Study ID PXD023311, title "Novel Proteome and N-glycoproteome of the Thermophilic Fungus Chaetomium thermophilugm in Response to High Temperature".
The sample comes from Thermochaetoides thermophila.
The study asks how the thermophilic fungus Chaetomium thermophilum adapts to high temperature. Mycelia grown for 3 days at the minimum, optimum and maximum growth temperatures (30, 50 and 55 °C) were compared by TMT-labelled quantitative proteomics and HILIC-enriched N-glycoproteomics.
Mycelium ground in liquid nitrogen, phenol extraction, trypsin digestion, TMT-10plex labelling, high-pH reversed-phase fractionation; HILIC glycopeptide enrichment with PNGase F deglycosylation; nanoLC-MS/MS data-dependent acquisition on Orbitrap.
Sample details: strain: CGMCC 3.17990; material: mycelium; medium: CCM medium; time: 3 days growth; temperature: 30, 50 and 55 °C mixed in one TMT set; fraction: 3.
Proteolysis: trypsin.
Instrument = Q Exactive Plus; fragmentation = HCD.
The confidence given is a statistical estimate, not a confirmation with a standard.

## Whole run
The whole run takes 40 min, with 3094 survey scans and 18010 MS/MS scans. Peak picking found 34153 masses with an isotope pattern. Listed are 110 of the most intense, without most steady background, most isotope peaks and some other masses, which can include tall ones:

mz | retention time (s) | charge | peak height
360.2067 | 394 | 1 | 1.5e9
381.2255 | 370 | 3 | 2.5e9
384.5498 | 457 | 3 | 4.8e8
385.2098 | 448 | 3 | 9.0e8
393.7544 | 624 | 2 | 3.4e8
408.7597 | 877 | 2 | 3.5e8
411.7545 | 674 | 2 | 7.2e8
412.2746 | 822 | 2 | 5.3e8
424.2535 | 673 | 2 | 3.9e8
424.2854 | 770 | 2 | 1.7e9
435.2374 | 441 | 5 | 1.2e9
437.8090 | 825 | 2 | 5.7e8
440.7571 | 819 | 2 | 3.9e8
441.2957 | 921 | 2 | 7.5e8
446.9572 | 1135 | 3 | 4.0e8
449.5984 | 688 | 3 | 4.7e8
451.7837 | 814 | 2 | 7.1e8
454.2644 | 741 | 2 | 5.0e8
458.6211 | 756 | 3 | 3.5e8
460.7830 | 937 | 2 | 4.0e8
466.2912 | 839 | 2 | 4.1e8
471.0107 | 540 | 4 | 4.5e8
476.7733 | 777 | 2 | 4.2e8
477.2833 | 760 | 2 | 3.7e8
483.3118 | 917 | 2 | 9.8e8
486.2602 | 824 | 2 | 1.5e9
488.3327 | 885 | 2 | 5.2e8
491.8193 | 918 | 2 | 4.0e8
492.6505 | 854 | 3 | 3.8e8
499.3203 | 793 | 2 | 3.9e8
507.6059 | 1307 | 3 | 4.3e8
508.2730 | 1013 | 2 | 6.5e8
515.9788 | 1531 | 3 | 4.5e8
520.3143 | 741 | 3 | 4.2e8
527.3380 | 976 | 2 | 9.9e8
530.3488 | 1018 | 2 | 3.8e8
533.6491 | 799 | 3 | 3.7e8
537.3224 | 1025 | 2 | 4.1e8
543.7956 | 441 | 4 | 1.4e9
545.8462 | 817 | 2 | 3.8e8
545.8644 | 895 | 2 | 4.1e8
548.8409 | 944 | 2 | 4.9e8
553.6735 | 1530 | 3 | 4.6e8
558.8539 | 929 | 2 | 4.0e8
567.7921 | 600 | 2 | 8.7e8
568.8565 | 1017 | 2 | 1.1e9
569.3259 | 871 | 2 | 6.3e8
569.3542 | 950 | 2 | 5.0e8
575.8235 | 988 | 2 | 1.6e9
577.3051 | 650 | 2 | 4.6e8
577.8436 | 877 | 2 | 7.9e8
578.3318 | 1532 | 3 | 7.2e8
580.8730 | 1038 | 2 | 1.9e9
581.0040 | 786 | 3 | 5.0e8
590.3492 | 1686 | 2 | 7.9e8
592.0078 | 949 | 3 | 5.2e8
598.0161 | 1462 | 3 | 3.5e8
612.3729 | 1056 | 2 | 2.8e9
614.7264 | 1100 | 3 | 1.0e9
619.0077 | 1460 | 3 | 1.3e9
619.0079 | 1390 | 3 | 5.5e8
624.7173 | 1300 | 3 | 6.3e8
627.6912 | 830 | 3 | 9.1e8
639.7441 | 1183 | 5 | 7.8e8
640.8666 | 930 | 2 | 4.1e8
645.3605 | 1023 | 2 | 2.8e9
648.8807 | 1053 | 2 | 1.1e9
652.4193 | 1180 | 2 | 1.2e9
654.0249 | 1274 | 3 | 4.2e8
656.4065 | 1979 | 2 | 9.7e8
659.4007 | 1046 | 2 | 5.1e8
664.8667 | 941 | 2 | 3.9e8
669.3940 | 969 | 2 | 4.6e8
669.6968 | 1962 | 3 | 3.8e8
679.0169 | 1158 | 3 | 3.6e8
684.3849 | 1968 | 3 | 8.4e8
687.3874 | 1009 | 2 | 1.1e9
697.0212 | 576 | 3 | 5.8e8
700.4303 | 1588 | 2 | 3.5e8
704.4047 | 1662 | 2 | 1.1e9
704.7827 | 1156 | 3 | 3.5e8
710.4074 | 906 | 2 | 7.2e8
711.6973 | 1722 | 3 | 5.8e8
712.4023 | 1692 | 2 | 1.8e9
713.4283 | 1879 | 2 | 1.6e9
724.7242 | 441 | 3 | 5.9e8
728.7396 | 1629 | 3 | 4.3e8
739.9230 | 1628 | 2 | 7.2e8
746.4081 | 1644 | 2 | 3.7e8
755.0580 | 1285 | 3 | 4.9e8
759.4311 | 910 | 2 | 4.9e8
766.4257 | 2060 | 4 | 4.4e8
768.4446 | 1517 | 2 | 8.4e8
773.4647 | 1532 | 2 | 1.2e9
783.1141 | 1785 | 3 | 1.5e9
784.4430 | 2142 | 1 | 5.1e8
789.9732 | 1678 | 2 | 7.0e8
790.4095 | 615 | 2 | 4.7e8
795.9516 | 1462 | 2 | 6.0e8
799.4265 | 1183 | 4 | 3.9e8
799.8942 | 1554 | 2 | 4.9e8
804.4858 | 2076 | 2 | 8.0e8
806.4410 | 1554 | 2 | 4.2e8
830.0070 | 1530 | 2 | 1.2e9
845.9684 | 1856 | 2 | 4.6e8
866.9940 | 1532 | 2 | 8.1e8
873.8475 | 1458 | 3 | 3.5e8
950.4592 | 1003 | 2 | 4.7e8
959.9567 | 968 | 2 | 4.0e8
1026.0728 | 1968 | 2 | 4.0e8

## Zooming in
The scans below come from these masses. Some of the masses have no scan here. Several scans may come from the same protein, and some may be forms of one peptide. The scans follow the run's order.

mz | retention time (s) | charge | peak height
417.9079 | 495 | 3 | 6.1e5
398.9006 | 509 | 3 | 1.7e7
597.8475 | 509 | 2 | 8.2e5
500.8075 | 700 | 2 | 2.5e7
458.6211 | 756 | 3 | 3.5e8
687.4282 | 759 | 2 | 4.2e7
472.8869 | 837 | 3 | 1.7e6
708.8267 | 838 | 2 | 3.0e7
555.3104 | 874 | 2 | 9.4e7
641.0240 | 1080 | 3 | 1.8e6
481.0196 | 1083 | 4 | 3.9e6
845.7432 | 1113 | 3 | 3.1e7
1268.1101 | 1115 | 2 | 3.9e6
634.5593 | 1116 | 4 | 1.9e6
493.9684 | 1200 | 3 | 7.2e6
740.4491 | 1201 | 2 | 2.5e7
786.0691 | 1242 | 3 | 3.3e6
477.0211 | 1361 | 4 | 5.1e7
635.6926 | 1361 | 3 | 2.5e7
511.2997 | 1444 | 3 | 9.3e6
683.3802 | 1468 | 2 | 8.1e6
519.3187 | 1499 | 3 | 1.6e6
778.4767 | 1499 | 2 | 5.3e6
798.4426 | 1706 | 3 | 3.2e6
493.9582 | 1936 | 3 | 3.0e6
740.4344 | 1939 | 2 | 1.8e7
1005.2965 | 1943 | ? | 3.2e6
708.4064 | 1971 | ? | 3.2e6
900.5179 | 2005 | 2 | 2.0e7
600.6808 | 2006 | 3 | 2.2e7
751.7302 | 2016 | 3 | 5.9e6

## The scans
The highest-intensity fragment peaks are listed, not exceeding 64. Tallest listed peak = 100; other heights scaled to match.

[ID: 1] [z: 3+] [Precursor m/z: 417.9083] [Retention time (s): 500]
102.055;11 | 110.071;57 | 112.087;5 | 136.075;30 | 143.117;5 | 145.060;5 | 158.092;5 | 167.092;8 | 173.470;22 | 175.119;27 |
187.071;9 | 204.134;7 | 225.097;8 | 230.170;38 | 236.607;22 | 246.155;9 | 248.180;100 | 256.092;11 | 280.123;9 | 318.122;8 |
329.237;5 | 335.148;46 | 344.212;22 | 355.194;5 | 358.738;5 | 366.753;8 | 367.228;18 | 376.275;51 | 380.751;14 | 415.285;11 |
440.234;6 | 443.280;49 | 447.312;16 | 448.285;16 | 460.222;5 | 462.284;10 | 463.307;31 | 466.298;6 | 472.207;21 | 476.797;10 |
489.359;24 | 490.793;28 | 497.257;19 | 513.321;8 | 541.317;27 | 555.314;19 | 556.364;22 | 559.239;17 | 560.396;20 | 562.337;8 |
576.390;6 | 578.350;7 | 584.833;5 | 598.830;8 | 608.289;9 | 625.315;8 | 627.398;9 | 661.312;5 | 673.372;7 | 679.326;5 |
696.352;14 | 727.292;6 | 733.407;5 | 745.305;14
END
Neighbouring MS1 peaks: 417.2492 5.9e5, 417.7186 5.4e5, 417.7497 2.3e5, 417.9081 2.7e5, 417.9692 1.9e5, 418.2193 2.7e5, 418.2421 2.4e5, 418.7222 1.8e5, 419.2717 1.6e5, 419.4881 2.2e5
Candidates, best first:
  [TMT6plex]-NVLAQGH[Carbamidomethyl]AR, probability 90%
Protein: FAD-binding PCMH-type domain-containing protein (CTHT_0000580, G0RYU2, Chaetomium thermophilum)
Peaks accounted for: immonium H = 110.071 | b(2) = 443.280 | tag ion = 230.170 | y(1) = 175.119 | b(1) = 344.212 | b(3) = 556.364 | y(4) = 497.257 | y(6) = 696.352 | a(2) = 415.285 | b(4) = 627.398 | y(5)-NH3 = 608.289 | y(2) = 246.155 | y(5) = 625.315 | y(3) = 440.234 | y(6)-NH3 = 679.326 | immonium R-NH3 = 112.087 | y(1)-NH3 = 158.092

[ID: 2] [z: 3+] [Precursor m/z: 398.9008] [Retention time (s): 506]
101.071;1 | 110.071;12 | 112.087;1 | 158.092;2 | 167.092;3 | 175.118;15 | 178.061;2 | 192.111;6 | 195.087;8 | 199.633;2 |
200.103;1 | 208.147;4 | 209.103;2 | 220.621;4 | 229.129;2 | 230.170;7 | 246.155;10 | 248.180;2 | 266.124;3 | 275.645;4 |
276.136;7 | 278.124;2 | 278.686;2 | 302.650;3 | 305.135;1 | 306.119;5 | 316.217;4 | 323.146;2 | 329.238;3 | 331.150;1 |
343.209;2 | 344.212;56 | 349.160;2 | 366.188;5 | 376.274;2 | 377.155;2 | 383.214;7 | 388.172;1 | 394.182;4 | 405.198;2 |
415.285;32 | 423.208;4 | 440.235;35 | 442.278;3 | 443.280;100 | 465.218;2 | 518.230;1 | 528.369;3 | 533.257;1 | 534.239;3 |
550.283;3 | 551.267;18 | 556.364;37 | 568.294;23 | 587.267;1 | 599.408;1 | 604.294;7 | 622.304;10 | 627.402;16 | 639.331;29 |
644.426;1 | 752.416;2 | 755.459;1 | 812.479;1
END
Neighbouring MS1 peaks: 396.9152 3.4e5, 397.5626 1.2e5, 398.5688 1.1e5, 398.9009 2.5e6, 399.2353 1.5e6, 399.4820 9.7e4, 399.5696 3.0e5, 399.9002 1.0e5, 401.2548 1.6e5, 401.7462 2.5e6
Against scan 1, this peptide measures about 57.02 Da lighter. Recurring here: that scan's b(1), b(2), b(3), b(4), y(1) and y(2). Shifted by that mass: scan 1's y(3) to 383.214, y(4) to 440.235, y(5) to 568.294, y(6) to 639.331.
Candidates, best first:
  [TMT6plex]-NVLAQGHAR, probability 99%
Protein: FAD-binding PCMH-type domain-containing protein (CTHT_0000580, G0RYU2, Chaetomium thermophilum)
Peaks accounted for: b(2) = 443.280 | b(1) = 344.212 | b(3) = 556.364 | y(4) = 440.235 | a(2) = 415.285 | y(6) = 639.331 | y(5) = 568.294 | y(5)-NH3 = 551.267 | b(4) = 627.402 | y(1) = 175.118 | immonium H = 110.071 | y(2) = 246.155 | y(6)-NH3 = 622.304 | GH internal = 195.087 | y(3) = 383.214 | tag ion = 230.170 | y(5)-NH3++ = 276.136 | y(3)++ = 192.111 | y(3)-NH3 = 366.188 | y(4)-NH3 = 423.208 | a(1) = 316.217 | AQGH internal = 394.182 | y(4)++ = 220.621 | GH-CO internal = 167.092 | GHA internal = 266.124 | a(3) = 528.369 | y(1)-NH3 = 158.092 | HA internal = 209.103 | y(7) = 752.416 | QGH internal = 323.146 | y(2)-NH3 = 229.129 | b(5) = 755.459 | a(4) = 599.408 | b(6) = 812.479 | immonium R-NH3 = 112.087 | AQ internal = 200.103 | immonium Q = 101.071

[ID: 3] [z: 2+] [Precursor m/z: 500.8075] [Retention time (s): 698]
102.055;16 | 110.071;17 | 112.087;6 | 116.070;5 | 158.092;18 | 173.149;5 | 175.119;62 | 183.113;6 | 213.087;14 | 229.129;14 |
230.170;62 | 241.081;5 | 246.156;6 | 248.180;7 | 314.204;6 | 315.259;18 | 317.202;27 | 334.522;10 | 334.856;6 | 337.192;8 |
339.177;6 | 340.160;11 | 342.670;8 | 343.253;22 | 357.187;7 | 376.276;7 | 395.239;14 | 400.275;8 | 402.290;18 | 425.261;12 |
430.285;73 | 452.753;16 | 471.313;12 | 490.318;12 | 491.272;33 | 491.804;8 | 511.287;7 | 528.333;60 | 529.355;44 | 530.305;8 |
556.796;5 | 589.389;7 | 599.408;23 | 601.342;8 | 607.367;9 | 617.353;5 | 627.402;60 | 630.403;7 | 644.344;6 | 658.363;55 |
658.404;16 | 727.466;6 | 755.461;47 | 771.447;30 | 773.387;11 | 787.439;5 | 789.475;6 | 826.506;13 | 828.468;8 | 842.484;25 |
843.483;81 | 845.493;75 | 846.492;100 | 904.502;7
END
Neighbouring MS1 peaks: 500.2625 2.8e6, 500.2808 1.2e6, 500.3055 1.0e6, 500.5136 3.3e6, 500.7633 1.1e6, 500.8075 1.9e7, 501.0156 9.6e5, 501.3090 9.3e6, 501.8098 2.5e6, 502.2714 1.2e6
Candidates, best first:
  [TMT6plex]-LGAGVQAR, probability 99%
Protein: FAD-binding PCMH-type domain-containing protein (CTHT_0000580, G0RYU2, Chaetomium thermophilum)
Peaks accounted for: y(1) = 175.119 | tag ion = 230.170 | b(4) = 528.333 | b(5) = 627.402 | y(7) = 658.363 | b(6) = 755.461 | a(5) = 599.408 | b(1) = 343.253 | y(1)-NH3 = 158.092 | a(1) = 315.259 | y(2)-NH3 = 229.129 | b(7) = 826.506 | b(3) = 471.313 | y(6) = 601.342 | y(5) = 530.305 | b(2) = 400.275 | precursor-H2O++ = 491.804 | y(3)-NH3 = 357.187 | immonium R-NH3 = 112.087 | a(6) = 727.466 | y(2) = 246.156

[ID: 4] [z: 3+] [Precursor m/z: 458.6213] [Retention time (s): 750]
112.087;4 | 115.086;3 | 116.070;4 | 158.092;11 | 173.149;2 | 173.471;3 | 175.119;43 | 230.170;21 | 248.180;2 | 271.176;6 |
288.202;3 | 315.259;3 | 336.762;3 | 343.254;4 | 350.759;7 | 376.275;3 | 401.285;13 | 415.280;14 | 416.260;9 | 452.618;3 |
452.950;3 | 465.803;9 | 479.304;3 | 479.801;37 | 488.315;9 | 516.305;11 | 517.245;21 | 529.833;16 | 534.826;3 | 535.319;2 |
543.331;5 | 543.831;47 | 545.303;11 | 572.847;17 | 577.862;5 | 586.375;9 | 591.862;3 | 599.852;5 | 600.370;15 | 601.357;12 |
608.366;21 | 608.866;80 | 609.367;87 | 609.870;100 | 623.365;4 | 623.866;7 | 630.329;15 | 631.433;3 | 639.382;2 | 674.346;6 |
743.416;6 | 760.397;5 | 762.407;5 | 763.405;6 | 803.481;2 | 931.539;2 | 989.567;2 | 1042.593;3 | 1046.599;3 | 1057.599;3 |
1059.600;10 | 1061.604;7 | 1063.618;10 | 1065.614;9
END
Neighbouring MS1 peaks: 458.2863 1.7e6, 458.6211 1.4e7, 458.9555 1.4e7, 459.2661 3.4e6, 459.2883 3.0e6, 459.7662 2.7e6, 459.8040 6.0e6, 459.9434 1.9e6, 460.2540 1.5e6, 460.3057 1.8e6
Candidates, best first:
  [TMT6plex]-LK[TMT6plex]EEQLR, probability 99%
Protein: Septin-type G domain-containing protein (CTHT_0011000, G0S0R8, Chaetomium thermophilum)
Peaks accounted for: b(5)++ = 543.831 | y(1) = 175.119 | b(4)++ = 479.801 | tag ion = 230.170 | b(6)++ = 600.370 | b(3)++ = 415.280 | y(6)++ = 516.305 | y(4) = 545.303 | y(1)-NH3 = 158.092 | y(3) = 416.260 | b(2)++ = 350.759 | y(5) = 674.346 | y(2)-NH3 = 271.176 | immonium R-NH3 = 112.087 | b(1) = 343.254 | precursor-NH3+++ = 452.950 | precursor-H2O+++ = 452.618 | a(1) = 315.259 | b(5)-H2O++ = 534.826 | b(6)-NH3++ = 591.862 | y(2) = 288.202 | b(5)-NH3++ = 535.319

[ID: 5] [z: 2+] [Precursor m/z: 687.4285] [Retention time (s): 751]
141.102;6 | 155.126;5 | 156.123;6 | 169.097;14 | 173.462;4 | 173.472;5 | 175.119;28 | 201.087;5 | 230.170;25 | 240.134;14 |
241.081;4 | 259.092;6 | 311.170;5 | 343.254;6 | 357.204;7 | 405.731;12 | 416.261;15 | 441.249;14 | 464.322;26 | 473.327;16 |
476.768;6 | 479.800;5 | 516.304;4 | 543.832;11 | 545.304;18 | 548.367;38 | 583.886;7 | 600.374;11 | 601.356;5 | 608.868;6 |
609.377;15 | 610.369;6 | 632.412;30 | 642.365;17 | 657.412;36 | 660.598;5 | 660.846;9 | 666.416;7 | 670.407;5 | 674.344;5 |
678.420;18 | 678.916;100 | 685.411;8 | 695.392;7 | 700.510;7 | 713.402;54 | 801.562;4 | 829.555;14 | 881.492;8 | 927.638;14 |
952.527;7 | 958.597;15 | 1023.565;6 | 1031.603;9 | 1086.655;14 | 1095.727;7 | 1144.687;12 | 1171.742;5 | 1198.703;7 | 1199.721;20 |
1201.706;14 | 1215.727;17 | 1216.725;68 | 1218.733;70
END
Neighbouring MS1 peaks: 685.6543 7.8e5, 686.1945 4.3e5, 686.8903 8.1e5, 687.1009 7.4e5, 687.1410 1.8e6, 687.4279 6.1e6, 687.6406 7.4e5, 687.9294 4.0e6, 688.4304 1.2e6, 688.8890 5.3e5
The same neutral mass as scan 4, at another charge and at about the same time. The peaks in common include that scan's b(4)++, b(5)++, b(6)++, y(1), y(3), y(4), y(5) and y(6)++.
Candidates, best first:
  [TMT6plex]-LK[TMT6plex]EEQLR, probability 99%
Protein: Septin-type G domain-containing protein (CTHT_0011000, G0S0R8, Chaetomium thermophilum)
Peaks accounted for: precursor-NH3++ = 678.916 | y(1) = 175.119 | tag ion = 230.170 | precursor-H2O++ = 678.420 | y(4) = 545.304 | y(3) = 416.261 | b(4) = 958.597 | b(5) = 1086.655 | b(3) = 829.555 | b(5)++ = 543.832 | b(6)++ = 600.374 | y(6) = 1031.603 | b(2) = 700.510 | b(1) = 343.254 | y(5) = 674.344 | b(4)++ = 479.800 | y(6)++ = 516.304 | a(3) = 801.562

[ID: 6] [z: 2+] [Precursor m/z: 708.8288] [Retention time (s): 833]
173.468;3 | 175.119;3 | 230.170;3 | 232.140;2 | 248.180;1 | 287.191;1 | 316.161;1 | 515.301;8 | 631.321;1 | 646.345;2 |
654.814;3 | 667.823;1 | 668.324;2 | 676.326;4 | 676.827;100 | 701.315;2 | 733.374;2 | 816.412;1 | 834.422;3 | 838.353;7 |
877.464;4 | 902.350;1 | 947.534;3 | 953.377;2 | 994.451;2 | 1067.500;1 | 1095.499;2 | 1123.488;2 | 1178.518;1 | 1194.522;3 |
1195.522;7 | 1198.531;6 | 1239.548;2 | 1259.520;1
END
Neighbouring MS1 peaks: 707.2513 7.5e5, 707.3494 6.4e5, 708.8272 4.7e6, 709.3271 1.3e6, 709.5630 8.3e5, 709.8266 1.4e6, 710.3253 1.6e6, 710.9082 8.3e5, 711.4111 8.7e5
Candidates, best first:
  [TMT6plex]-GLDMSTC[Carbamidomethyl]TM[Oxidation]R, probability 90%
Protein: Rab GDP dissociation inhibitor (CTHT_0029670, G0S8F2, Chaetomium thermophilum)
Peaks accounted for: precursor-CH4SO++ = 676.827 | b(3) = 515.301 | y(7)-CH4SO = 838.353 | tag ion = 230.170 | b(6) = 834.422 | y(1) = 175.119 | b(4) = 646.345 | b(5) = 733.374 | y(8)-CH4SO = 953.377 | b(7) = 994.451 | b(8) = 1095.499 | b(1) = 287.191 | y(7) = 902.350 | a(8) = 1067.500 | b(6)-H2O = 816.412

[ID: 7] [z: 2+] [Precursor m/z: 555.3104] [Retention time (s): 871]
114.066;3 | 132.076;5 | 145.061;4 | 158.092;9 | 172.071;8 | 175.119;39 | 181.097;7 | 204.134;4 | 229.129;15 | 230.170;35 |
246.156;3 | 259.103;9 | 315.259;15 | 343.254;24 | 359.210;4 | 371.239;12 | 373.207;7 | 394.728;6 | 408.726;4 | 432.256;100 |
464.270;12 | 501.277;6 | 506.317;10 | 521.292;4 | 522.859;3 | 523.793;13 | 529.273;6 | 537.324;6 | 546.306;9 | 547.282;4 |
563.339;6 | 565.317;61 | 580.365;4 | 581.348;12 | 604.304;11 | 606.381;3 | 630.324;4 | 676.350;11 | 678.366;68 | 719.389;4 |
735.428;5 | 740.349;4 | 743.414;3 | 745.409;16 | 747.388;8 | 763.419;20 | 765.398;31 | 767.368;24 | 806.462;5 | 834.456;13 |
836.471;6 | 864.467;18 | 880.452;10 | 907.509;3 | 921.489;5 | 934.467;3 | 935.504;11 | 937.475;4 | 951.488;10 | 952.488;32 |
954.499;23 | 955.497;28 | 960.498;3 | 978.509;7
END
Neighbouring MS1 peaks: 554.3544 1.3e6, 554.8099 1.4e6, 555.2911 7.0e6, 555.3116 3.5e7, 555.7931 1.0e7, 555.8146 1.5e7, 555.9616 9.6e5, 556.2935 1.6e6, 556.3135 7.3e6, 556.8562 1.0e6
Candidates, best first:
  [TMT6plex]-LYGN[Deamidated]SVAR, probability 99%
Protein: Rab GDP dissociation inhibitor (CTHT_0029670, G0S8F2, Chaetomium thermophilum)
Peaks accounted for: y(4) = 432.256 | b(4) = 678.366 | y(1) = 175.119 | tag ion = 230.170 | b(5) = 765.398 | y(7) = 767.368 | b(1) = 343.254 | b(6) = 864.467 | y(2)-NH3 = 229.129 | a(1) = 315.259 | b(7) = 935.504 | y(6) = 604.304 | b(2) = 506.317 | precursor-H2O++ = 546.306 | y(1)-NH3 = 158.092 | b(5)-H2O = 747.388 | y(5)-H2O = 529.273 | b(3) = 563.339 | a(6) = 836.471 | y(5) = 547.282 | a(7) = 907.509 | y(2) = 246.156

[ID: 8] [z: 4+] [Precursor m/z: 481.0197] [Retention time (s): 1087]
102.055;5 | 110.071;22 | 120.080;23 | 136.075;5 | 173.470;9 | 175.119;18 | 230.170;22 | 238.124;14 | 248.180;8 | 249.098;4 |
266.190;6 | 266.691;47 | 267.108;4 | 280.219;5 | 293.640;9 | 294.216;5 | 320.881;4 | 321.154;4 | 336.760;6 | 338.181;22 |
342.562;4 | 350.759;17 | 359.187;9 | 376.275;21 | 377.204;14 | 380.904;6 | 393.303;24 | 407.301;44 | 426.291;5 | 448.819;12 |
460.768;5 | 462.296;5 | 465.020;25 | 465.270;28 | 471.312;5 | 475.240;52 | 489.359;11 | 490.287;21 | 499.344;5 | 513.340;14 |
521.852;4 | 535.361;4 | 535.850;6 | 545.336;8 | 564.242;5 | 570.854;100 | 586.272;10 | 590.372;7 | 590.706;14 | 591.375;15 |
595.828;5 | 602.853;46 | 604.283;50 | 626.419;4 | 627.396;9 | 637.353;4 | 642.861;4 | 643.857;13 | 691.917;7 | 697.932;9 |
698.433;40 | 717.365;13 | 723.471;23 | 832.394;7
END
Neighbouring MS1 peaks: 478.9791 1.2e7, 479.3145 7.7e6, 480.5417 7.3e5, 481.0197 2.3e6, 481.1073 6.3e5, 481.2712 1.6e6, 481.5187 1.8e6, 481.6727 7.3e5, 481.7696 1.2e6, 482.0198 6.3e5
Candidates, best first:
  [TMT6plex]-K[TMT6plex]LIM[Oxidation]EDIEHYR, probability 99%
Protein: Septin-type G domain-containing protein (CTHT_0011000, G0S0R8, Chaetomium thermophilum)
Peaks accounted for: y(3) = 475.240 | y(4) = 604.283 | b(6)++ = 602.853 | b(3)++ = 407.301 | precursor-CH4SO++++ isotope = 465.270 | precursor-CH4SO++++ = 465.020 | y(2) = 338.181 | immonium H = 110.071 | tag ion = 230.170 | y(1) = 175.119 | b(2)++ = 350.759 | y(3)++ = 238.124 | y(5) = 717.365 | y(4)-H2O = 586.272 | y(5)++ = 359.187 | y(4)-H2O++ = 293.640 | b(5)++ = 545.336 | y(6) = 832.394 | b(1)++ = 294.216 | immonium Y = 136.075 | immonium E = 102.055 | y(7)+++ = 321.154

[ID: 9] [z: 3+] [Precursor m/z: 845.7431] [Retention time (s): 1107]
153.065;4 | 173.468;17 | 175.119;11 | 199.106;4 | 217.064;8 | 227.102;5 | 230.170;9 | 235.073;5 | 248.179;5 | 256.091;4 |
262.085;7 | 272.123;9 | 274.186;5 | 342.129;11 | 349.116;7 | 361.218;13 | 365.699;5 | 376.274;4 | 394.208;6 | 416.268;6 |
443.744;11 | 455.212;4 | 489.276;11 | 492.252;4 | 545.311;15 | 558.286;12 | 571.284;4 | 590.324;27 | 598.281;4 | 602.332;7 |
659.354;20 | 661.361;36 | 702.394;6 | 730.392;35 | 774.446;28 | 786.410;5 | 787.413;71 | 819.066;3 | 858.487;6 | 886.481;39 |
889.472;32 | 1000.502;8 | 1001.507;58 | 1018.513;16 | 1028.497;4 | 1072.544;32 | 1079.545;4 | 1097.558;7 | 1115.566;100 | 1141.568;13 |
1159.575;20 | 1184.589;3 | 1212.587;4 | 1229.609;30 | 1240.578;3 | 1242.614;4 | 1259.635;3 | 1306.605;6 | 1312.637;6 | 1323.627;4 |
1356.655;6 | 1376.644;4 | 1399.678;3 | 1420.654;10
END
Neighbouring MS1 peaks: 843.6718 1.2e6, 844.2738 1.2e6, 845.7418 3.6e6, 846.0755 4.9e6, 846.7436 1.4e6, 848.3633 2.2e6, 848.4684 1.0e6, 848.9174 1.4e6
Candidates, best first:
  [TMT6plex]-SVEGGAGVDASM[Oxidation]NPEDLATQSVR, probability 99%
Protein: Septin-type G domain-containing protein (CTHT_0011000, G0S0R8, Chaetomium thermophilum)
Peaks accounted for: y(10) = 1115.566 | b(7) = 787.413 | b(9) = 1001.507 | b(8) = 886.481 | y(6) = 661.361 | b(6) = 730.392 | b(10) = 1072.544 | y(8) = 889.472 | y(11) = 1229.609 | y(7) = 774.446 | y(5) = 590.324 | b(5) = 659.354 | b(11) = 1159.575 | y(9) = 1018.513 | b(3) = 545.311 | b(11)-H2O = 1141.568 | y(3) = 361.218 | y(10)++ = 558.286 | y(4) = 489.276 | y(1) = 175.119 | PED internal = 342.129 | b(13) = 1420.654 | tag ion = 230.170 | GVD internal = 272.123 | y(9)-H2O = 1000.502 | SM[Oxidation]-H2O internal = 217.064 | SM[Oxidation]N internal = 349.116 | y(10)-H2O = 1097.558 | M[Oxidation]N internal = 262.085 | b(4) = 602.332 | b(13)-CH4SO = 1356.655 | b(2) = 416.268 | a(8) = 858.487 | b(12) = 1306.605 | y(12)-CH4SO = 1312.637 | a(6) = 702.394 | PE internal = 227.102 | SM[Oxidation] internal = 235.073 | y(2) = 274.186 | y(11)-NH3 = 1212.587 | y(12) = 1376.644 | PE-CO internal = 199.106 | b(12)-CH4SO = 1242.614 | PEDL internal = 455.212 | y(13)-CH4SO = 1399.678

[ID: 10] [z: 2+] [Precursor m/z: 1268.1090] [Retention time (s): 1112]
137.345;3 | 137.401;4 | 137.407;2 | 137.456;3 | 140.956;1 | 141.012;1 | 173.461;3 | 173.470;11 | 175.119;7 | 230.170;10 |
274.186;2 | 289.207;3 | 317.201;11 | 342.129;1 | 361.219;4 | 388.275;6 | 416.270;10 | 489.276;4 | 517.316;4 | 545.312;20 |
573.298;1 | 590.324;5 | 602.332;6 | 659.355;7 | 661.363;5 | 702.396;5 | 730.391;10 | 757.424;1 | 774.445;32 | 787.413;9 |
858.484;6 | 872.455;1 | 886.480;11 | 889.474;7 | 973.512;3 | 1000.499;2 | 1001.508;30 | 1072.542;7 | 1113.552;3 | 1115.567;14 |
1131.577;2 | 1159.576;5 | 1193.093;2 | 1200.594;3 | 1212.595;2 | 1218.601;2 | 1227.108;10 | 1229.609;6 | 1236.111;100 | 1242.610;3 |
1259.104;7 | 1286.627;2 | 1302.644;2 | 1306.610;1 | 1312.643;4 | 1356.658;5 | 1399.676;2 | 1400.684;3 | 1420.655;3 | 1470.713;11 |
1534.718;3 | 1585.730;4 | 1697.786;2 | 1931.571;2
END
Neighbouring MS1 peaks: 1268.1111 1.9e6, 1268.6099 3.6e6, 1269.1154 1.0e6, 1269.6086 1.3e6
The same neutral mass as scan 9, at another charge and at about the same time. Shared peaks include that scan's y(3), y(4), y(5), y(6), y(7), y(8), y(10) and y(11).
Candidates, best first:
  [TMT6plex]-SVEGGAGVDASM[Oxidation]NPEDLATQSVR, probability 99%
Protein: Septin-type G domain-containing protein (CTHT_0011000, G0S0R8, Chaetomium thermophilum)
Peaks accounted for: precursor-CH4SO++ = 1236.111 | y(7) = 774.445 | b(9) = 1001.508 | b(3) = 545.312 | y(10) = 1115.567 | b(1) = 317.201 | b(8) = 886.480 | y(14)-CH4SO = 1470.713 | b(6) = 730.391 | tag ion = 230.170 | b(2) = 416.270 | b(7) = 787.413 | y(8) = 889.474 | b(5) = 659.355 | b(10) = 1072.542 | precursor-H2O++ = 1259.104 | y(1) = 175.119 | b(4) = 602.332 | y(11) = 1229.609 | a(8) = 858.484 | a(2) = 388.275 | b(13)-CH4SO = 1356.658 | y(6) = 661.363 | b(11) = 1159.576 | a(6) = 702.396 | y(5) = 590.324 | y(12)-CH4SO = 1312.643 | a(3) = 517.316 | y(3) = 361.219 | y(4) = 489.276 | a(1) = 289.207 | a(9) = 973.512 | b(12)-CH4SO = 1242.610 | y(14) = 1534.718 | b(13) = 1420.655 | y(13)-CH4SO isotope = 1400.684 | y(2) = 274.186 | y(13)-CH4SO = 1399.676 | b(16)-CH4SO = 1697.786 | y(9)-H2O = 1000.499 | a(11) = 1131.577 | y(5)-NH3 = 573.298 | y(7)-NH3 = 757.424 | b(12) = 1306.610 | PED internal = 342.129

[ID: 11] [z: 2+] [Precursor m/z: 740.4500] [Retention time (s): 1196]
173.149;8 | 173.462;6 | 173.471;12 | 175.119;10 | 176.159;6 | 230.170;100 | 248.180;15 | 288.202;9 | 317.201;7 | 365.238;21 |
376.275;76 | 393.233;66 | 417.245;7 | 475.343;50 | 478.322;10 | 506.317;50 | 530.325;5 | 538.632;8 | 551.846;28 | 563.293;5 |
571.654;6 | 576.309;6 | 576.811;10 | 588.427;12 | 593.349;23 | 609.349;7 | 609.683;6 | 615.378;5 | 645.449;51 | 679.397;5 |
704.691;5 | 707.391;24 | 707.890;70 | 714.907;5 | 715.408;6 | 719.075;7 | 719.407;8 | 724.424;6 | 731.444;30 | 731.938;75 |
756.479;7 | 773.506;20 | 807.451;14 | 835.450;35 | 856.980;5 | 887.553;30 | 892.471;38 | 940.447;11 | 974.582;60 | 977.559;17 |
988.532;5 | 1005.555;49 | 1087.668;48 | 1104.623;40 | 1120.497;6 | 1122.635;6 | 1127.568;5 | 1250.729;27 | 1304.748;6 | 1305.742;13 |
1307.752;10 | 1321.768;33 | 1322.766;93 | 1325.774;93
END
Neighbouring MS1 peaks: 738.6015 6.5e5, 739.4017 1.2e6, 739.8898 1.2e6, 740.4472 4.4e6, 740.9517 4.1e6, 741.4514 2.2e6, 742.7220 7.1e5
Candidates, best first:
  [TMT6plex]-YLSNQGIVK[TMT6plex], probability 99%
Protein: Phosphatidate cytidylyltransferase (CTHT_0064720, G0SG19, Chaetomium thermophilum)
Peaks accounted for: tag ion = 230.170 | y(1) = 376.275 | precursor-NH3++ = 731.938 | b(1) = 393.233 | y(7) = 974.582 | y(4) = 645.449 | y(2) = 475.343 | b(2) = 506.317 | b(7) = 1005.555 | y(8) = 1087.668 | b(8) = 1104.623 | b(6) = 892.471 | b(5) = 835.450 | y(6) = 887.553 | precursor-H2O++ = 731.444 | b(4) = 707.391 | b(3) = 593.349 | a(1) = 365.238 | y(5) = 773.506 | a(7) = 977.559 | a(5) = 807.451 | y(3) = 588.427 | a(2) = 478.322 | y(5)-NH3 = 756.479 | a(4) = 679.397 | b(7)-NH3 = 988.532

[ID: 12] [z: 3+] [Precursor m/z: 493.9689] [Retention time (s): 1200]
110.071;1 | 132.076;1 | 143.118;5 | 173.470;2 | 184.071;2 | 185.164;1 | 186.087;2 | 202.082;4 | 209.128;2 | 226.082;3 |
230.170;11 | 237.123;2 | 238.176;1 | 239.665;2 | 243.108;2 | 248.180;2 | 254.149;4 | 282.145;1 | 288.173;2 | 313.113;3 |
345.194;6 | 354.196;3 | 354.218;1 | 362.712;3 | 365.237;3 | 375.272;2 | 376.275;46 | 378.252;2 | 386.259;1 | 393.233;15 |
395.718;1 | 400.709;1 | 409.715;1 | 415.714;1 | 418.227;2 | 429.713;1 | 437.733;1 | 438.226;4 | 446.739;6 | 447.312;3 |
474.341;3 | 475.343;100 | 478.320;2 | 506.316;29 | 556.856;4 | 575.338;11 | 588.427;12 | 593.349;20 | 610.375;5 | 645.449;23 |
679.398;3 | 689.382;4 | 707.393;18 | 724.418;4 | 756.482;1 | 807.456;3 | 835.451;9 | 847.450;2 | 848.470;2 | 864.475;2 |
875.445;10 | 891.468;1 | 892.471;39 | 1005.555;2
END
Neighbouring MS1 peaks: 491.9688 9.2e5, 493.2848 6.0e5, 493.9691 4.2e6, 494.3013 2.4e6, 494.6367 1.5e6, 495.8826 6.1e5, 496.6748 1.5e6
Same neutral mass as scan 11, in a different charge state and at about the same time. Recurring here: scan 11's b(4), b(5), b(6), b(7), y(1), y(2), y(3) and y(4).
Candidates, best first:
  [TMT6plex]-YLSNQGIVK[TMT6plex], probability 99%
Protein: Phosphatidate cytidylyltransferase (CTHT_0064720, G0SG19, Chaetomium thermophilum)
Peaks accounted for: y(2) = 475.343 | y(1) = 376.275 | b(6) = 892.471 | b(2) = 506.316 | y(4) = 645.449 | b(3) = 593.349 | b(4) = 707.393 | b(1) = 393.233 | y(3) = 588.427 | b(3)-H2O = 575.338 | tag ion = 230.170 | b(6)-NH3 = 875.445 | b(5) = 835.451 | b(4)-H2O = 689.382 | SN internal = 202.082 | a(4) = 679.398 | a(5) = 807.456 | a(1) = 365.237 | a(6) = 864.475 | a(2) = 478.320 | SN-H2O internal = 184.071 | NQ internal = 243.108 | b(7) = 1005.555 | QG internal = 186.087 | y(5)-NH3 = 756.482 | y(2)++ = 238.176

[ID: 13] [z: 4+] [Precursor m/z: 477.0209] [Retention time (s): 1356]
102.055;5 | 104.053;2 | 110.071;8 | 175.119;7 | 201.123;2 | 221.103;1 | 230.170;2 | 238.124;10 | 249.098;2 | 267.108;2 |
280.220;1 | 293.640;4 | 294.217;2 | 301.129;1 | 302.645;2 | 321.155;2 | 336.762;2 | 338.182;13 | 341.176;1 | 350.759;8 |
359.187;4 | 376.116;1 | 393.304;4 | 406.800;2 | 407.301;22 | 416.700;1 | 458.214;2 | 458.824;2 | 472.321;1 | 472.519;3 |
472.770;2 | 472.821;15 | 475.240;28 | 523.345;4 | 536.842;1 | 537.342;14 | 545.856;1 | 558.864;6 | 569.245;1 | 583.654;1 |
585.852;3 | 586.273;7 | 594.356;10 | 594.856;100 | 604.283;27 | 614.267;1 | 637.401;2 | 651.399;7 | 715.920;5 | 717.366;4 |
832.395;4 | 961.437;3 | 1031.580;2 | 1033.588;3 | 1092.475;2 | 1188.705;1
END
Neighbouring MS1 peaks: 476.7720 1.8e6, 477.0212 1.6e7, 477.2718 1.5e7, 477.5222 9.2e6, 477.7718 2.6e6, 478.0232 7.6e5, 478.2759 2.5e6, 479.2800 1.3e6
Against scan 8, this peptide measures about 16.00 Da lighter. Shared peaks include that scan's y(1), y(2), y(3), y(3)++, y(4), y(5), y(5)++ and y(6). Shifted by that mass, divided by the ion's charge: scan 8's b(5)++ to 537.342, b(6)++ to 594.856.
Candidates, best first:
  [TMT6plex]-K[TMT6plex]LIMEDIEHYR, probability 99%
Protein: Septin-type G domain-containing protein (CTHT_0011000, G0S0R8, Chaetomium thermophilum)
Peaks accounted for: b(6)++ = 594.856 | y(3) = 475.240 | y(4) = 604.283 | b(3)++ = 407.301 | b(4)++ = 472.821 | b(5)++ = 537.342 | y(2) = 338.182 | y(3)++ = 238.124 | b(2)++ = 350.759 | immonium H = 110.071 | y(4)-H2O = 586.273 | y(1) = 175.119 | b(7)++ = 651.399 | b(8)++ = 715.920 | immonium E = 102.055 | y(5) = 717.366 | y(4)-H2O++ = 293.640 | y(5)++ = 359.187 | y(6) = 832.395 | b(6)-H2O++ = 585.852 | precursor-H2O++++ = 472.519 | y(7) = 961.437 | y(3)-NH3 = 458.214 | EH-H2O internal = 249.098 | b(1)++ = 294.217 | immonium M = 104.053 | y(8) = 1092.475 | tag ion = 230.170 | y(4)++ = 302.645 | precursor-H2O++++ isotope = 472.770 | EH internal = 267.108 | HY internal = 301.129 | b(6) = 1188.705 | MED internal = 376.116 | y(6)++ = 416.700

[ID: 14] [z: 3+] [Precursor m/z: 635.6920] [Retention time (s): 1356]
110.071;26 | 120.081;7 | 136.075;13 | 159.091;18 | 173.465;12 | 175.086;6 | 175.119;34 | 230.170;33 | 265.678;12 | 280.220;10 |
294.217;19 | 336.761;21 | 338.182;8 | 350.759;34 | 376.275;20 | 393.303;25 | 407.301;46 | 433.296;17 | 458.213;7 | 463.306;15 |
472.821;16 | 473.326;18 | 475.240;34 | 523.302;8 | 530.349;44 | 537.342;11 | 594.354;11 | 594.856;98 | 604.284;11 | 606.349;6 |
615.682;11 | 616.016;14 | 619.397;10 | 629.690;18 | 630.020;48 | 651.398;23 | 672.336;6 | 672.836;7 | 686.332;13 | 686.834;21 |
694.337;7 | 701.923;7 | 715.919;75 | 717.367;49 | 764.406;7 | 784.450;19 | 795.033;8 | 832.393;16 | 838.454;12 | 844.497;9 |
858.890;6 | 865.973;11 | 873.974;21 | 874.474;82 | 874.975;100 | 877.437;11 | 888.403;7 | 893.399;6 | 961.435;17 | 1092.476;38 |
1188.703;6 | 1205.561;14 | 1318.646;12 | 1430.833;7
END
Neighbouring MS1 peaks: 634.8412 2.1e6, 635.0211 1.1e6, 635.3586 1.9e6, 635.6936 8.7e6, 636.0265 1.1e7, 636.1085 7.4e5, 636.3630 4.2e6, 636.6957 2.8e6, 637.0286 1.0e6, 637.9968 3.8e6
The same neutral mass as scan 13, in a different charge state and at about the same time. Recurring here: scan 13's y(1), y(2), y(3), y(4), y(5), y(6), y(7) and y(8).
Candidates, best first:
  [TMT6plex]-K[TMT6plex]LIMEDIEHYR, probability 99%
Protein: Septin-type G domain-containing protein (CTHT_0011000, G0S0R8, Chaetomium thermophilum)
Peaks accounted for: b(6)++ = 594.856 | b(8)++ = 715.919 | y(5) = 717.367 | precursor-NH3+++ = 630.020 | b(3)++ = 407.301 | y(8) = 1092.476 | y(1) = 175.119 | b(2)++ = 350.759 | y(3) = 475.240 | tag ion = 230.170 | immonium H = 110.071 | b(7)++ = 651.398 | b(1)++ = 294.217 | b(9)++ = 784.450 | b(4)++ isotope = 473.326 | precursor-H2O+++ = 629.690 | y(7) = 961.435 | b(4)++ = 472.821 | y(6) = 832.393 | y(9) = 1205.561 | immonium Y = 136.075 | y(10) = 1318.646 | b(10)++ = 865.973 | b(5)++ = 537.342 | y(4) = 604.284 | y(2) = 338.182 | b(8) = 1430.833 | y(3)-NH3 = 458.213 | b(6) = 1188.703

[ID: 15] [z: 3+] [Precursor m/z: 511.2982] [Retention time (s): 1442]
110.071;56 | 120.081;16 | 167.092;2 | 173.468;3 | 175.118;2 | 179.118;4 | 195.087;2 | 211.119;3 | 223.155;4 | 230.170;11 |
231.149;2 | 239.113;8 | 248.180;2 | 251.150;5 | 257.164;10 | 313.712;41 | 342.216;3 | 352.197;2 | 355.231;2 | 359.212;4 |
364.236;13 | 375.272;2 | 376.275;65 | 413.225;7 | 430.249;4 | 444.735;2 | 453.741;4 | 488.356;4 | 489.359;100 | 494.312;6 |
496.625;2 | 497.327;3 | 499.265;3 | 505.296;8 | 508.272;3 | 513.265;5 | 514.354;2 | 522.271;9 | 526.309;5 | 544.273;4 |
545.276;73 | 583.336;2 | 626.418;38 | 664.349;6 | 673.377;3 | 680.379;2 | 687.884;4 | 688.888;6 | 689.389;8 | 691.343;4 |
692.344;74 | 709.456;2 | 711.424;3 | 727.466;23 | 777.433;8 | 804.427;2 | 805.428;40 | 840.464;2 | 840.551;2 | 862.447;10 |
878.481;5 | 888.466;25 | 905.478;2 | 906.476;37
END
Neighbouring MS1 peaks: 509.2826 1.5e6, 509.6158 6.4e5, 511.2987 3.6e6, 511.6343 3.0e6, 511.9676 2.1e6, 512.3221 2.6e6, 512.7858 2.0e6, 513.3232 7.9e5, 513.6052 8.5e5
Candidates, best first:
  [TMT6plex]-EVIRIMDSLAR, probability 25%
Protein: Uncharacterized protein (CTHT_0045830, G0S9G7, Chaetomium thermophilum), if the peptide is right
Peaks accounted for: y(6) = 692.344 | y(7) = 805.428 | b(4) = 727.466 | b(4)++ = 364.236 | tag ion = 230.170 | precursor-H2O+++ = 505.296 | b(1) = 359.212 | y(5)-NH3 = 544.273 | y(3)-NH3 = 342.216 | y(1) = 175.118 | b(4)-H2O++ = 355.231 | b(4)-H2O = 709.456 | b(5) = 840.551

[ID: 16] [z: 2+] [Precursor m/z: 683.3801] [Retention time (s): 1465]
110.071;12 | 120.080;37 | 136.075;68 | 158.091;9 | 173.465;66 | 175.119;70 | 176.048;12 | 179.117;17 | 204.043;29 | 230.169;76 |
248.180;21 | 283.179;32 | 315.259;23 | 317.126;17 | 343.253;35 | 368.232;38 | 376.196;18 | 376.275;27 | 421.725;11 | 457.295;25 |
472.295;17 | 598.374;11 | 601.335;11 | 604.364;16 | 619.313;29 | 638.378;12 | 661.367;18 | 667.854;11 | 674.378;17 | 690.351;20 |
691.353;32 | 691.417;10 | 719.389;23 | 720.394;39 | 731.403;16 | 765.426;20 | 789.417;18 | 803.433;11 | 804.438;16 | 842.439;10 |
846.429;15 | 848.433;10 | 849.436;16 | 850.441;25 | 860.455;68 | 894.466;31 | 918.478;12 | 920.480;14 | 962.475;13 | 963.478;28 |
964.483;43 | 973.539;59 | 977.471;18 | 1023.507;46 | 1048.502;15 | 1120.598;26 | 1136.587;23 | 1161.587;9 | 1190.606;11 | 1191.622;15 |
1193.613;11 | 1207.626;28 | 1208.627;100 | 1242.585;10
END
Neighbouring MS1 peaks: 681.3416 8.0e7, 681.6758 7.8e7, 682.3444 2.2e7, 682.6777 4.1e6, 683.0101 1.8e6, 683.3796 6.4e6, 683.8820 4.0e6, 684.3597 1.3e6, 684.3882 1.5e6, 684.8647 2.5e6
Candidates, best first:
  [TMT6plex]-LEESTALFAR, probability 99%
Protein: Uncharacterized protein (CTHT_0003400, G0RZL7, Chaetomium thermophilum)
Peaks accounted for: tag ion = 230.169 | y(1) = 175.119 | b(6) = 860.455 | b(7) = 973.539 | y(9) = 1023.507 | immonium F = 120.080 | b(1) = 343.253 | y(8) = 894.466 | b(8) = 1120.598 | a(1) = 315.259 | y(7) = 765.426 | y(3)-NH3 = 376.196 | y(6)-NH3 = 661.367 | b(5) = 789.417 | precursor-H2O++ = 674.378 | b(2) = 472.295 | b(3) = 601.335 | b(6)-H2O = 842.439 | y(1)-NH3 = 158.091

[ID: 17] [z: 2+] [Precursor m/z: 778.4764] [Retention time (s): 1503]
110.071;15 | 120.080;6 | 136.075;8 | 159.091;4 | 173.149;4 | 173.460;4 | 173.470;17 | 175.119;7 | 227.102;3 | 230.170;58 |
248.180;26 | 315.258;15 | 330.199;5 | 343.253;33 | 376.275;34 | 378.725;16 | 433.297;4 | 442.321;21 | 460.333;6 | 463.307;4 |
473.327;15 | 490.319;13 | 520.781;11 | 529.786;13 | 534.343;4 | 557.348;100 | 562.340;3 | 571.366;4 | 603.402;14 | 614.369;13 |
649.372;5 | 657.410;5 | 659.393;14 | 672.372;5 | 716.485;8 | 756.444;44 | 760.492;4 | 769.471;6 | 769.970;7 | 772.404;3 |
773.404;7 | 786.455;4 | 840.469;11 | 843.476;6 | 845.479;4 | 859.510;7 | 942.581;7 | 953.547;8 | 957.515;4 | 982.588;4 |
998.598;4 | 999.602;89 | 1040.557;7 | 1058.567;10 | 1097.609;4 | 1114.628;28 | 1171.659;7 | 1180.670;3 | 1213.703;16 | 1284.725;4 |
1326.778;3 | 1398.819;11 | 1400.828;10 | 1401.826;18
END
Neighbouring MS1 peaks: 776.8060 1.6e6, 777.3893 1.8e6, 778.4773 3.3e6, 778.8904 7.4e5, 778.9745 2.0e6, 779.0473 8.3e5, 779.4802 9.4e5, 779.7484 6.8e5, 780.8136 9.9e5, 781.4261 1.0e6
Candidates, best first:
  [TMT6plex]-IVN[Deamidated]GPEILNK[TMT6plex], probability 99%
Protein: Vesicular-fusion protein SEC18 (CTHT_0006660, G0RYH0, Chaetomium thermophilum)
Peaks accounted for: b(3) = 557.348 | y(7) = 999.602 | tag ion = 230.170 | y(1) = 376.275 | b(1) = 343.253 | y(8) = 1114.628 | b(2) = 442.321 | y(9) = 1213.703 | a(1) = 315.258 | y(3) = 603.402 | b(4) = 614.369 | y(2) = 490.319 | b(6) = 840.469 | b(7) = 953.547 | y(4) = 716.485 | y(6) = 942.581 | precursor-H2O++ isotope = 769.970 | precursor-H2O++ = 769.471 | y(8)-NH3 = 1097.609 | PE internal = 227.102 | b(9) = 1180.670

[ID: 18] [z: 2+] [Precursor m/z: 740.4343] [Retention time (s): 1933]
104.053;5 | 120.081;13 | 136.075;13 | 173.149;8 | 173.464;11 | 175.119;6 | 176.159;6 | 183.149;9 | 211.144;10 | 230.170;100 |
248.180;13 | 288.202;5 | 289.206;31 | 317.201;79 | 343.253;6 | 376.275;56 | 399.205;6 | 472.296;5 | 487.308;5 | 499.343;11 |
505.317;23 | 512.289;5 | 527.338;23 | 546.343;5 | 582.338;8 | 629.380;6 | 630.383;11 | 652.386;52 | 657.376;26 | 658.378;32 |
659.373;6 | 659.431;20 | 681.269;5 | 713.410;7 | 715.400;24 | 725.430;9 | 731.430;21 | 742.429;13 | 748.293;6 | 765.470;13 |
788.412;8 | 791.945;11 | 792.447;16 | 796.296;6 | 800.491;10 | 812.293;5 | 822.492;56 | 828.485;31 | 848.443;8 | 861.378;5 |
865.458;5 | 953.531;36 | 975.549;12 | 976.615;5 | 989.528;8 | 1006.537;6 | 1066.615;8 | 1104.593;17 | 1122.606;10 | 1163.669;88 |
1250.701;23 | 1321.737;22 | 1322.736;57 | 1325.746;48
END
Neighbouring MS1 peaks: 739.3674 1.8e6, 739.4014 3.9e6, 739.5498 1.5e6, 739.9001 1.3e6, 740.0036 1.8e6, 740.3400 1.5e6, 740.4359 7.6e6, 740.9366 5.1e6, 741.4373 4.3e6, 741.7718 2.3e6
Candidates, best first:
  [TMT6plex]-SPLMGIFEK[TMT6plex], probability 99%
Protein: Rab GDP dissociation inhibitor (CTHT_0029670, G0S8F2, Chaetomium thermophilum)
Peaks accounted for: tag ion = 230.170 | y(8) = 1163.669 | b(1) = 317.201 | y(1) = 376.275 | y(5) = 822.492 | y(3) = 652.386 | y(6) = 953.531 | b(4) = 658.378 | b(6) = 828.485 | a(1) = 289.206 | b(5) = 715.400 | y(2) = 505.317 | b(3) = 527.338 | precursor-H2O++ = 731.430 | b(8) = 1104.593 | y(4) = 765.470 | immonium F = 120.081 | b(7) = 975.549 | a(4) = 630.383 | a(3) = 499.343 | a(6) = 800.491 | PL internal = 211.144 | PL-CO internal = 183.149 | y(8)++ = 582.338 | y(7) = 1066.615 | PLMG internal = 399.205 | y(2)-H2O = 487.308 | PLMGI internal = 512.289 | immonium M = 104.053

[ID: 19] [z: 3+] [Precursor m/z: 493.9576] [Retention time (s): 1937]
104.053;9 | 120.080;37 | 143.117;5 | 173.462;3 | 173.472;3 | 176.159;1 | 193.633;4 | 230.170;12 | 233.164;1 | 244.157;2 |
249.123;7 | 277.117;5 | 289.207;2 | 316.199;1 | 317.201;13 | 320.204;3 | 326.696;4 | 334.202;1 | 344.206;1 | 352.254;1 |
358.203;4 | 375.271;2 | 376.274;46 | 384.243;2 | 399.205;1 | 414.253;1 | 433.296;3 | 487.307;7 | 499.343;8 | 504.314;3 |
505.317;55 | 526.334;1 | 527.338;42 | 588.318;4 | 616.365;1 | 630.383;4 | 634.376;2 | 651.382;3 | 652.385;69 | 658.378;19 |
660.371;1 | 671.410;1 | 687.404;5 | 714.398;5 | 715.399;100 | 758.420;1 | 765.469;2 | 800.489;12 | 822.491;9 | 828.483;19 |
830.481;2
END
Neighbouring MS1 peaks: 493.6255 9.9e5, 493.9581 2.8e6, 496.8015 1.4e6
Same neutral mass as scan 18, at another charge and at about the same time. Recurring here: that scan's b(4), b(5), b(6), y(1), y(2), y(3), y(4) and y(5).
Candidates, best first:
  [TMT6plex]-SPLMGIFEK[TMT6plex], probability 99%
Protein: Rab GDP dissociation inhibitor (CTHT_0029670, G0S8F2, Chaetomium thermophilum)
Peaks accounted for: b(5) = 715.399 | y(3) = 652.385 | y(2) = 505.317 | y(1) = 376.274 | b(3) = 527.338 | immonium F = 120.080 | b(4) = 658.378 | b(6) = 828.483 | b(1) = 317.201 | a(6) = 800.489 | tag ion = 230.170 | immonium M = 104.053 | y(5) = 822.491 | a(3) = 499.343 | FE-CO internal = 249.123 | y(2)-H2O = 487.307 | a(5) = 687.404 | FE internal = 277.117 | a(4) = 630.383 | y(3)++ = 326.696 | y(4) = 765.469 | y(2)-H2O++ = 244.157 | y(3)-H2O = 634.376 | a(1) = 289.207 | b(2) = 414.253 | PLMG internal = 399.205

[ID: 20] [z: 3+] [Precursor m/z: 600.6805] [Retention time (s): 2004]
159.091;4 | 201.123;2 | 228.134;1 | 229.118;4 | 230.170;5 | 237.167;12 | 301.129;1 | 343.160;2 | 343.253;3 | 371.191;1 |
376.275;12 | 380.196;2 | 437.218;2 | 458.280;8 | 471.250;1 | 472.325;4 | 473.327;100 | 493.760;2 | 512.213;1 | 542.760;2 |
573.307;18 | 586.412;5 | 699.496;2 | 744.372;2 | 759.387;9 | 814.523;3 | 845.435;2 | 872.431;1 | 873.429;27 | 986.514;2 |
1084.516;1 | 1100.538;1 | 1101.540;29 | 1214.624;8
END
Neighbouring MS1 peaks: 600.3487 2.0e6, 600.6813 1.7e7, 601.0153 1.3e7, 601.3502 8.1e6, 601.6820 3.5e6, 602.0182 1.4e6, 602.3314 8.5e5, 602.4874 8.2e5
Candidates, best first:
  [TMT6plex]-LN[Deamidated]DWNIDLIPK[TMT6plex], probability 99%
Protein: Rab GDP dissociation inhibitor (CTHT_0029670, G0S8F2, Chaetomium thermophilum)
Peaks accounted for: y(2) = 473.327 | b(7) = 1101.540 | b(5) = 873.429 | b(3) = 573.307 | y(2)++ = 237.167 | y(1) = 376.275 | b(4) = 759.387 | b(8) = 1214.624 | b(2) = 458.280 | y(3) = 586.412 | tag ion = 230.170 | immonium W = 159.091 | ID internal = 229.118 | y(5) = 814.523 | b(1) = 343.253 | b(6) = 986.514 | y(4) = 699.496 | a(5) = 845.435 | NID internal = 343.160 | ID-CO internal = 201.123 | b(7)-NH3 = 1084.516 | WN internal = 301.129 | NI internal = 228.134

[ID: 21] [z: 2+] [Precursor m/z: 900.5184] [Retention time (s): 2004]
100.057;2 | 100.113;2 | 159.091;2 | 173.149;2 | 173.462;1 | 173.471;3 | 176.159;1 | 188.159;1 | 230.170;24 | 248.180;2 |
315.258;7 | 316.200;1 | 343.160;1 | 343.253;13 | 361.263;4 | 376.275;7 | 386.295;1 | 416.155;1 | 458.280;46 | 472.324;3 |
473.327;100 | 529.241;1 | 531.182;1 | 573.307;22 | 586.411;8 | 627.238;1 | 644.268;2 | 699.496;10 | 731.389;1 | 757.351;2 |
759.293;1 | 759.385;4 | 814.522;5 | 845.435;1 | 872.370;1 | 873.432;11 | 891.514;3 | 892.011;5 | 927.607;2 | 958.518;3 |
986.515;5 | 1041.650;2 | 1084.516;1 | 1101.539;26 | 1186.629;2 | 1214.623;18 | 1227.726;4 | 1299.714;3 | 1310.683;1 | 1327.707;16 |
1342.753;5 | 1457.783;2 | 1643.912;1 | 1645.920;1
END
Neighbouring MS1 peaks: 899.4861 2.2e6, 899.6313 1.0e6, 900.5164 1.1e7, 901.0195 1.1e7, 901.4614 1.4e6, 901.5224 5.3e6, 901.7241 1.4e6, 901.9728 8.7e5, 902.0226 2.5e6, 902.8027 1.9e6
The same neutral mass as scan 20, at another charge and at about the same time. The peaks in common include scan 20's b(6), b(7), b(8), y(1), y(2), y(3), y(4) and y(5).
Candidates, best first:
  [TMT6plex]-LN[Deamidated]DWNIDLIPK[TMT6plex], probability 99%
Protein: Rab GDP dissociation inhibitor (CTHT_0029670, G0S8F2, Chaetomium thermophilum)
Peaks accounted for: y(2) = 473.327 | b(2) = 458.280 | b(7) = 1101.539 | tag ion = 230.170 | b(3) = 573.307 | b(8) = 1214.623 | b(9) = 1327.707 | b(1) = 343.253 | b(5) = 873.432 | y(4) = 699.496 | y(3) = 586.411 | y(1) = 376.275 | a(1) = 315.258 | y(5) = 814.522 | y(9) = 1342.753 | precursor-NH3++ = 892.011 | b(6) = 986.515 | b(4) = 759.385 | y(8) = 1227.726 | a(9) = 1299.714 | a(6) = 958.518 | precursor-H2O++ = 891.514 | immonium W = 159.091 | y(10) = 1457.783 | y(6) = 927.607 | a(8) = 1186.629 | y(7) = 1041.650 | b(7)-NH3 = 1084.516 | DWNI internal = 529.241 | a(5) = 845.435 | NID internal = 343.160 | a(4) = 731.389 | DWN internal = 416.155 | N[Deamidated]DWN internal = 531.182 | b(9)-NH3 = 1310.683

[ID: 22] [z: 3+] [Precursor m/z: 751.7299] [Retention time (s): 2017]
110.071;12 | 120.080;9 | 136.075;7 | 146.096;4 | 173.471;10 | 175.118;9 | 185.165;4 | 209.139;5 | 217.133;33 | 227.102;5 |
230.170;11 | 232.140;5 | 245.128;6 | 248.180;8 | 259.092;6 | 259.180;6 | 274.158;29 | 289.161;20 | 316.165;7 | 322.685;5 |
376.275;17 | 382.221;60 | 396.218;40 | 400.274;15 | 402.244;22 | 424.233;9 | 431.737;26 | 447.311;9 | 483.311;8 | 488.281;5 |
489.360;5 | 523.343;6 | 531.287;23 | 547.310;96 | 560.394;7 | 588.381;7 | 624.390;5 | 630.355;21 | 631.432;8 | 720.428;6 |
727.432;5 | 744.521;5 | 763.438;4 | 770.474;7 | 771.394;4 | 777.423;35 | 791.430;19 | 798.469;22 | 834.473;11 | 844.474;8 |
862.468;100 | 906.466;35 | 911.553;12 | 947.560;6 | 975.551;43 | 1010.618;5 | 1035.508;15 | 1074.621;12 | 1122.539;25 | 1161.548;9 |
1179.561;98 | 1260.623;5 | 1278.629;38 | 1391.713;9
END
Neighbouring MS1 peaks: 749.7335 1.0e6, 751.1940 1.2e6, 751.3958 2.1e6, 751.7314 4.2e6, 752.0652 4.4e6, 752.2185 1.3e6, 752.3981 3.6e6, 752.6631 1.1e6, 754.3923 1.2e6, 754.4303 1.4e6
Candidates, best first:
  [TMT6plex]-GLM[Oxidation]PFAIVGSEEFVEIGGR, probability 99%
Protein: Septin-type G domain-containing protein (CTHT_0011000, G0S0R8, Chaetomium thermophilum)
Peaks accounted for: b(6) = 862.468 | y(11) = 1179.561 | b(3) = 547.310 | b(7) = 975.551 | y(12) = 1278.629 | y(8) = 906.466 | y(7) = 777.423 | PF-CO internal = 217.133 | y(10) = 1122.539 | y(5) = 531.287 | b(6)-CH4SO = 798.469 | y(4) = 402.244 | y(6) = 630.355 | y(3) = 289.161 | b(5) = 791.430 | b(2) = 400.274 | y(9) = 1035.508 | b(8) = 1074.621 | b(7)-CH4SO = 911.553 | a(6) = 834.473 | tag ion = 230.170 | y(13) = 1391.713 | immonium F = 120.080 | y(1) = 175.118 | y(11)-H2O = 1161.548 | b(3)-CH4SO = 483.311 | PFA internal = 316.165 | PF internal = 245.128 | EE internal = 259.092 | a(7) = 947.560 | b(8)-CH4SO = 1010.618 | b(5)-CH4SO = 727.432 | y(2) = 232.140 | y(12)-H2O = 1260.623 | a(5) = 763.438

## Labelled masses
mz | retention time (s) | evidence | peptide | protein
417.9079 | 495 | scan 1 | [TMT6plex]-NVLAQGH[Carbamidomethyl]AR | FAD-binding PCMH-type domain-containing protein (G0RYU2)
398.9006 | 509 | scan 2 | [TMT6plex]-NVLAQGHAR | FAD-binding PCMH-type domain-containing protein (G0RYU2)
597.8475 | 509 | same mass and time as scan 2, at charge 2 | [TMT6plex]-NVLAQGHAR | FAD-binding PCMH-type domain-containing protein (G0RYU2)
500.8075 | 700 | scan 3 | [TMT6plex]-LGAGVQAR | FAD-binding PCMH-type domain-containing protein (G0RYU2)
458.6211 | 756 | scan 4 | [TMT6plex]-LK[TMT6plex]EEQLR | Septin-type G domain-containing protein (G0S0R8)
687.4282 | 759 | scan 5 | [TMT6plex]-LK[TMT6plex]EEQLR | Septin-type G domain-containing protein (G0S0R8)
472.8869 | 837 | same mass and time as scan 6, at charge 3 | [TMT6plex]-GLDMSTC[Carbamidomethyl]TM[Oxidation]R | Rab GDP dissociation inhibitor (G0S8F2)
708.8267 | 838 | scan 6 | [TMT6plex]-GLDMSTC[Carbamidomethyl]TM[Oxidation]R | Rab GDP dissociation inhibitor (G0S8F2)
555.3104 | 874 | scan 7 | [TMT6plex]-LYGN[Deamidated]SVAR | Rab GDP dissociation inhibitor (G0S8F2)
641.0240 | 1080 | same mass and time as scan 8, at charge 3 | [TMT6plex]-K[TMT6plex]LIM[Oxidation]EDIEHYR | Septin-type G domain-containing protein (G0S0R8)
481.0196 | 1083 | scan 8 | [TMT6plex]-K[TMT6plex]LIM[Oxidation]EDIEHYR | Septin-type G domain-containing protein (G0S0R8)
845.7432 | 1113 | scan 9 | [TMT6plex]-SVEGGAGVDASM[Oxidation]NPEDLATQSVR | Septin-type G domain-containing protein (G0S0R8)
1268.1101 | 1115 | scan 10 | [TMT6plex]-SVEGGAGVDASM[Oxidation]NPEDLATQSVR | Septin-type G domain-containing protein (G0S0R8)
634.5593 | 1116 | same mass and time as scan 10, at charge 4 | [TMT6plex]-SVEGGAGVDASM[Oxidation]NPEDLATQSVR | Septin-type G domain-containing protein (G0S0R8)
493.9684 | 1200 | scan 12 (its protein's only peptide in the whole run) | [TMT6plex]-YLSNQGIVK[TMT6plex] | Phosphatidate cytidylyltransferase (G0SG19) (rests on one peptide)
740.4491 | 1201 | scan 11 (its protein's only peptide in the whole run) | [TMT6plex]-YLSNQGIVK[TMT6plex] | Phosphatidate cytidylyltransferase (G0SG19) (rests on one peptide)
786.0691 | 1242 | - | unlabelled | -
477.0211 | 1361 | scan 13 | [TMT6plex]-K[TMT6plex]LIMEDIEHYR | Septin-type G domain-containing protein (G0S0R8)
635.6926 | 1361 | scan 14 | [TMT6plex]-K[TMT6plex]LIMEDIEHYR | Septin-type G domain-containing protein (G0S0R8)
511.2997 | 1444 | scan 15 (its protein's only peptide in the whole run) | [TMT6plex]-EVIRIMDSLAR (only a guess) | Uncharacterized protein (G0S9G7), if the peptide is right (rests on one peptide)
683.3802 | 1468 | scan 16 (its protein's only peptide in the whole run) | [TMT6plex]-LEESTALFAR | Uncharacterized protein (G0RZL7) (rests on one peptide)
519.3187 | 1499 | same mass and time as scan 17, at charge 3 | [TMT6plex]-IVN[Deamidated]GPEILNK[TMT6plex] | Vesicular-fusion protein SEC18 (G0RYH0)
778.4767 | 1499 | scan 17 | [TMT6plex]-IVN[Deamidated]GPEILNK[TMT6plex] | Vesicular-fusion protein SEC18 (G0RYH0)
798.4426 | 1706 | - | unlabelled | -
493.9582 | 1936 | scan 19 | [TMT6plex]-SPLMGIFEK[TMT6plex] | Rab GDP dissociation inhibitor (G0S8F2)
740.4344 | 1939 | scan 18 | [TMT6plex]-SPLMGIFEK[TMT6plex] | Rab GDP dissociation inhibitor (G0S8F2)
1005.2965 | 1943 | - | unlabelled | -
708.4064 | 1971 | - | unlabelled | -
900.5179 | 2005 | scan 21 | [TMT6plex]-LN[Deamidated]DWNIDLIPK[TMT6plex] | Rab GDP dissociation inhibitor (G0S8F2)
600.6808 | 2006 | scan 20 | [TMT6plex]-LN[Deamidated]DWNIDLIPK[TMT6plex] | Rab GDP dissociation inhibitor (G0S8F2)
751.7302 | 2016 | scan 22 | [TMT6plex]-GLM[Oxidation]PFAIVGSEEFVEIGGR | Septin-type G domain-containing protein (G0S0R8)

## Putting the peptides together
- Scans 1, 2 and 3: 2 peptides of FAD-binding PCMH-type domain-containing protein (CTHT_0000580, G0RYU2, Chaetomium thermophilum). These scans cover residues 235-251 of its 1087 residues.
- Scans 4, 5, 8, 9, 10, 13, 14 and 22: 4 peptides of Septin-type G domain-containing protein (CTHT_0011000, G0S0R8, Chaetomium thermophilum). These scans cover residues 183-193, 219-237 and 294-323 of its 397 residues.
- Scans 6, 7, 18, 19, 20 and 21: 4 peptides of Rab GDP dissociation inhibitor (CTHT_0029670, G0S8F2, Chaetomium thermophilum). These scans cover residues 75-85, 139-147, 170-179 and 223-230 of its 465 residues.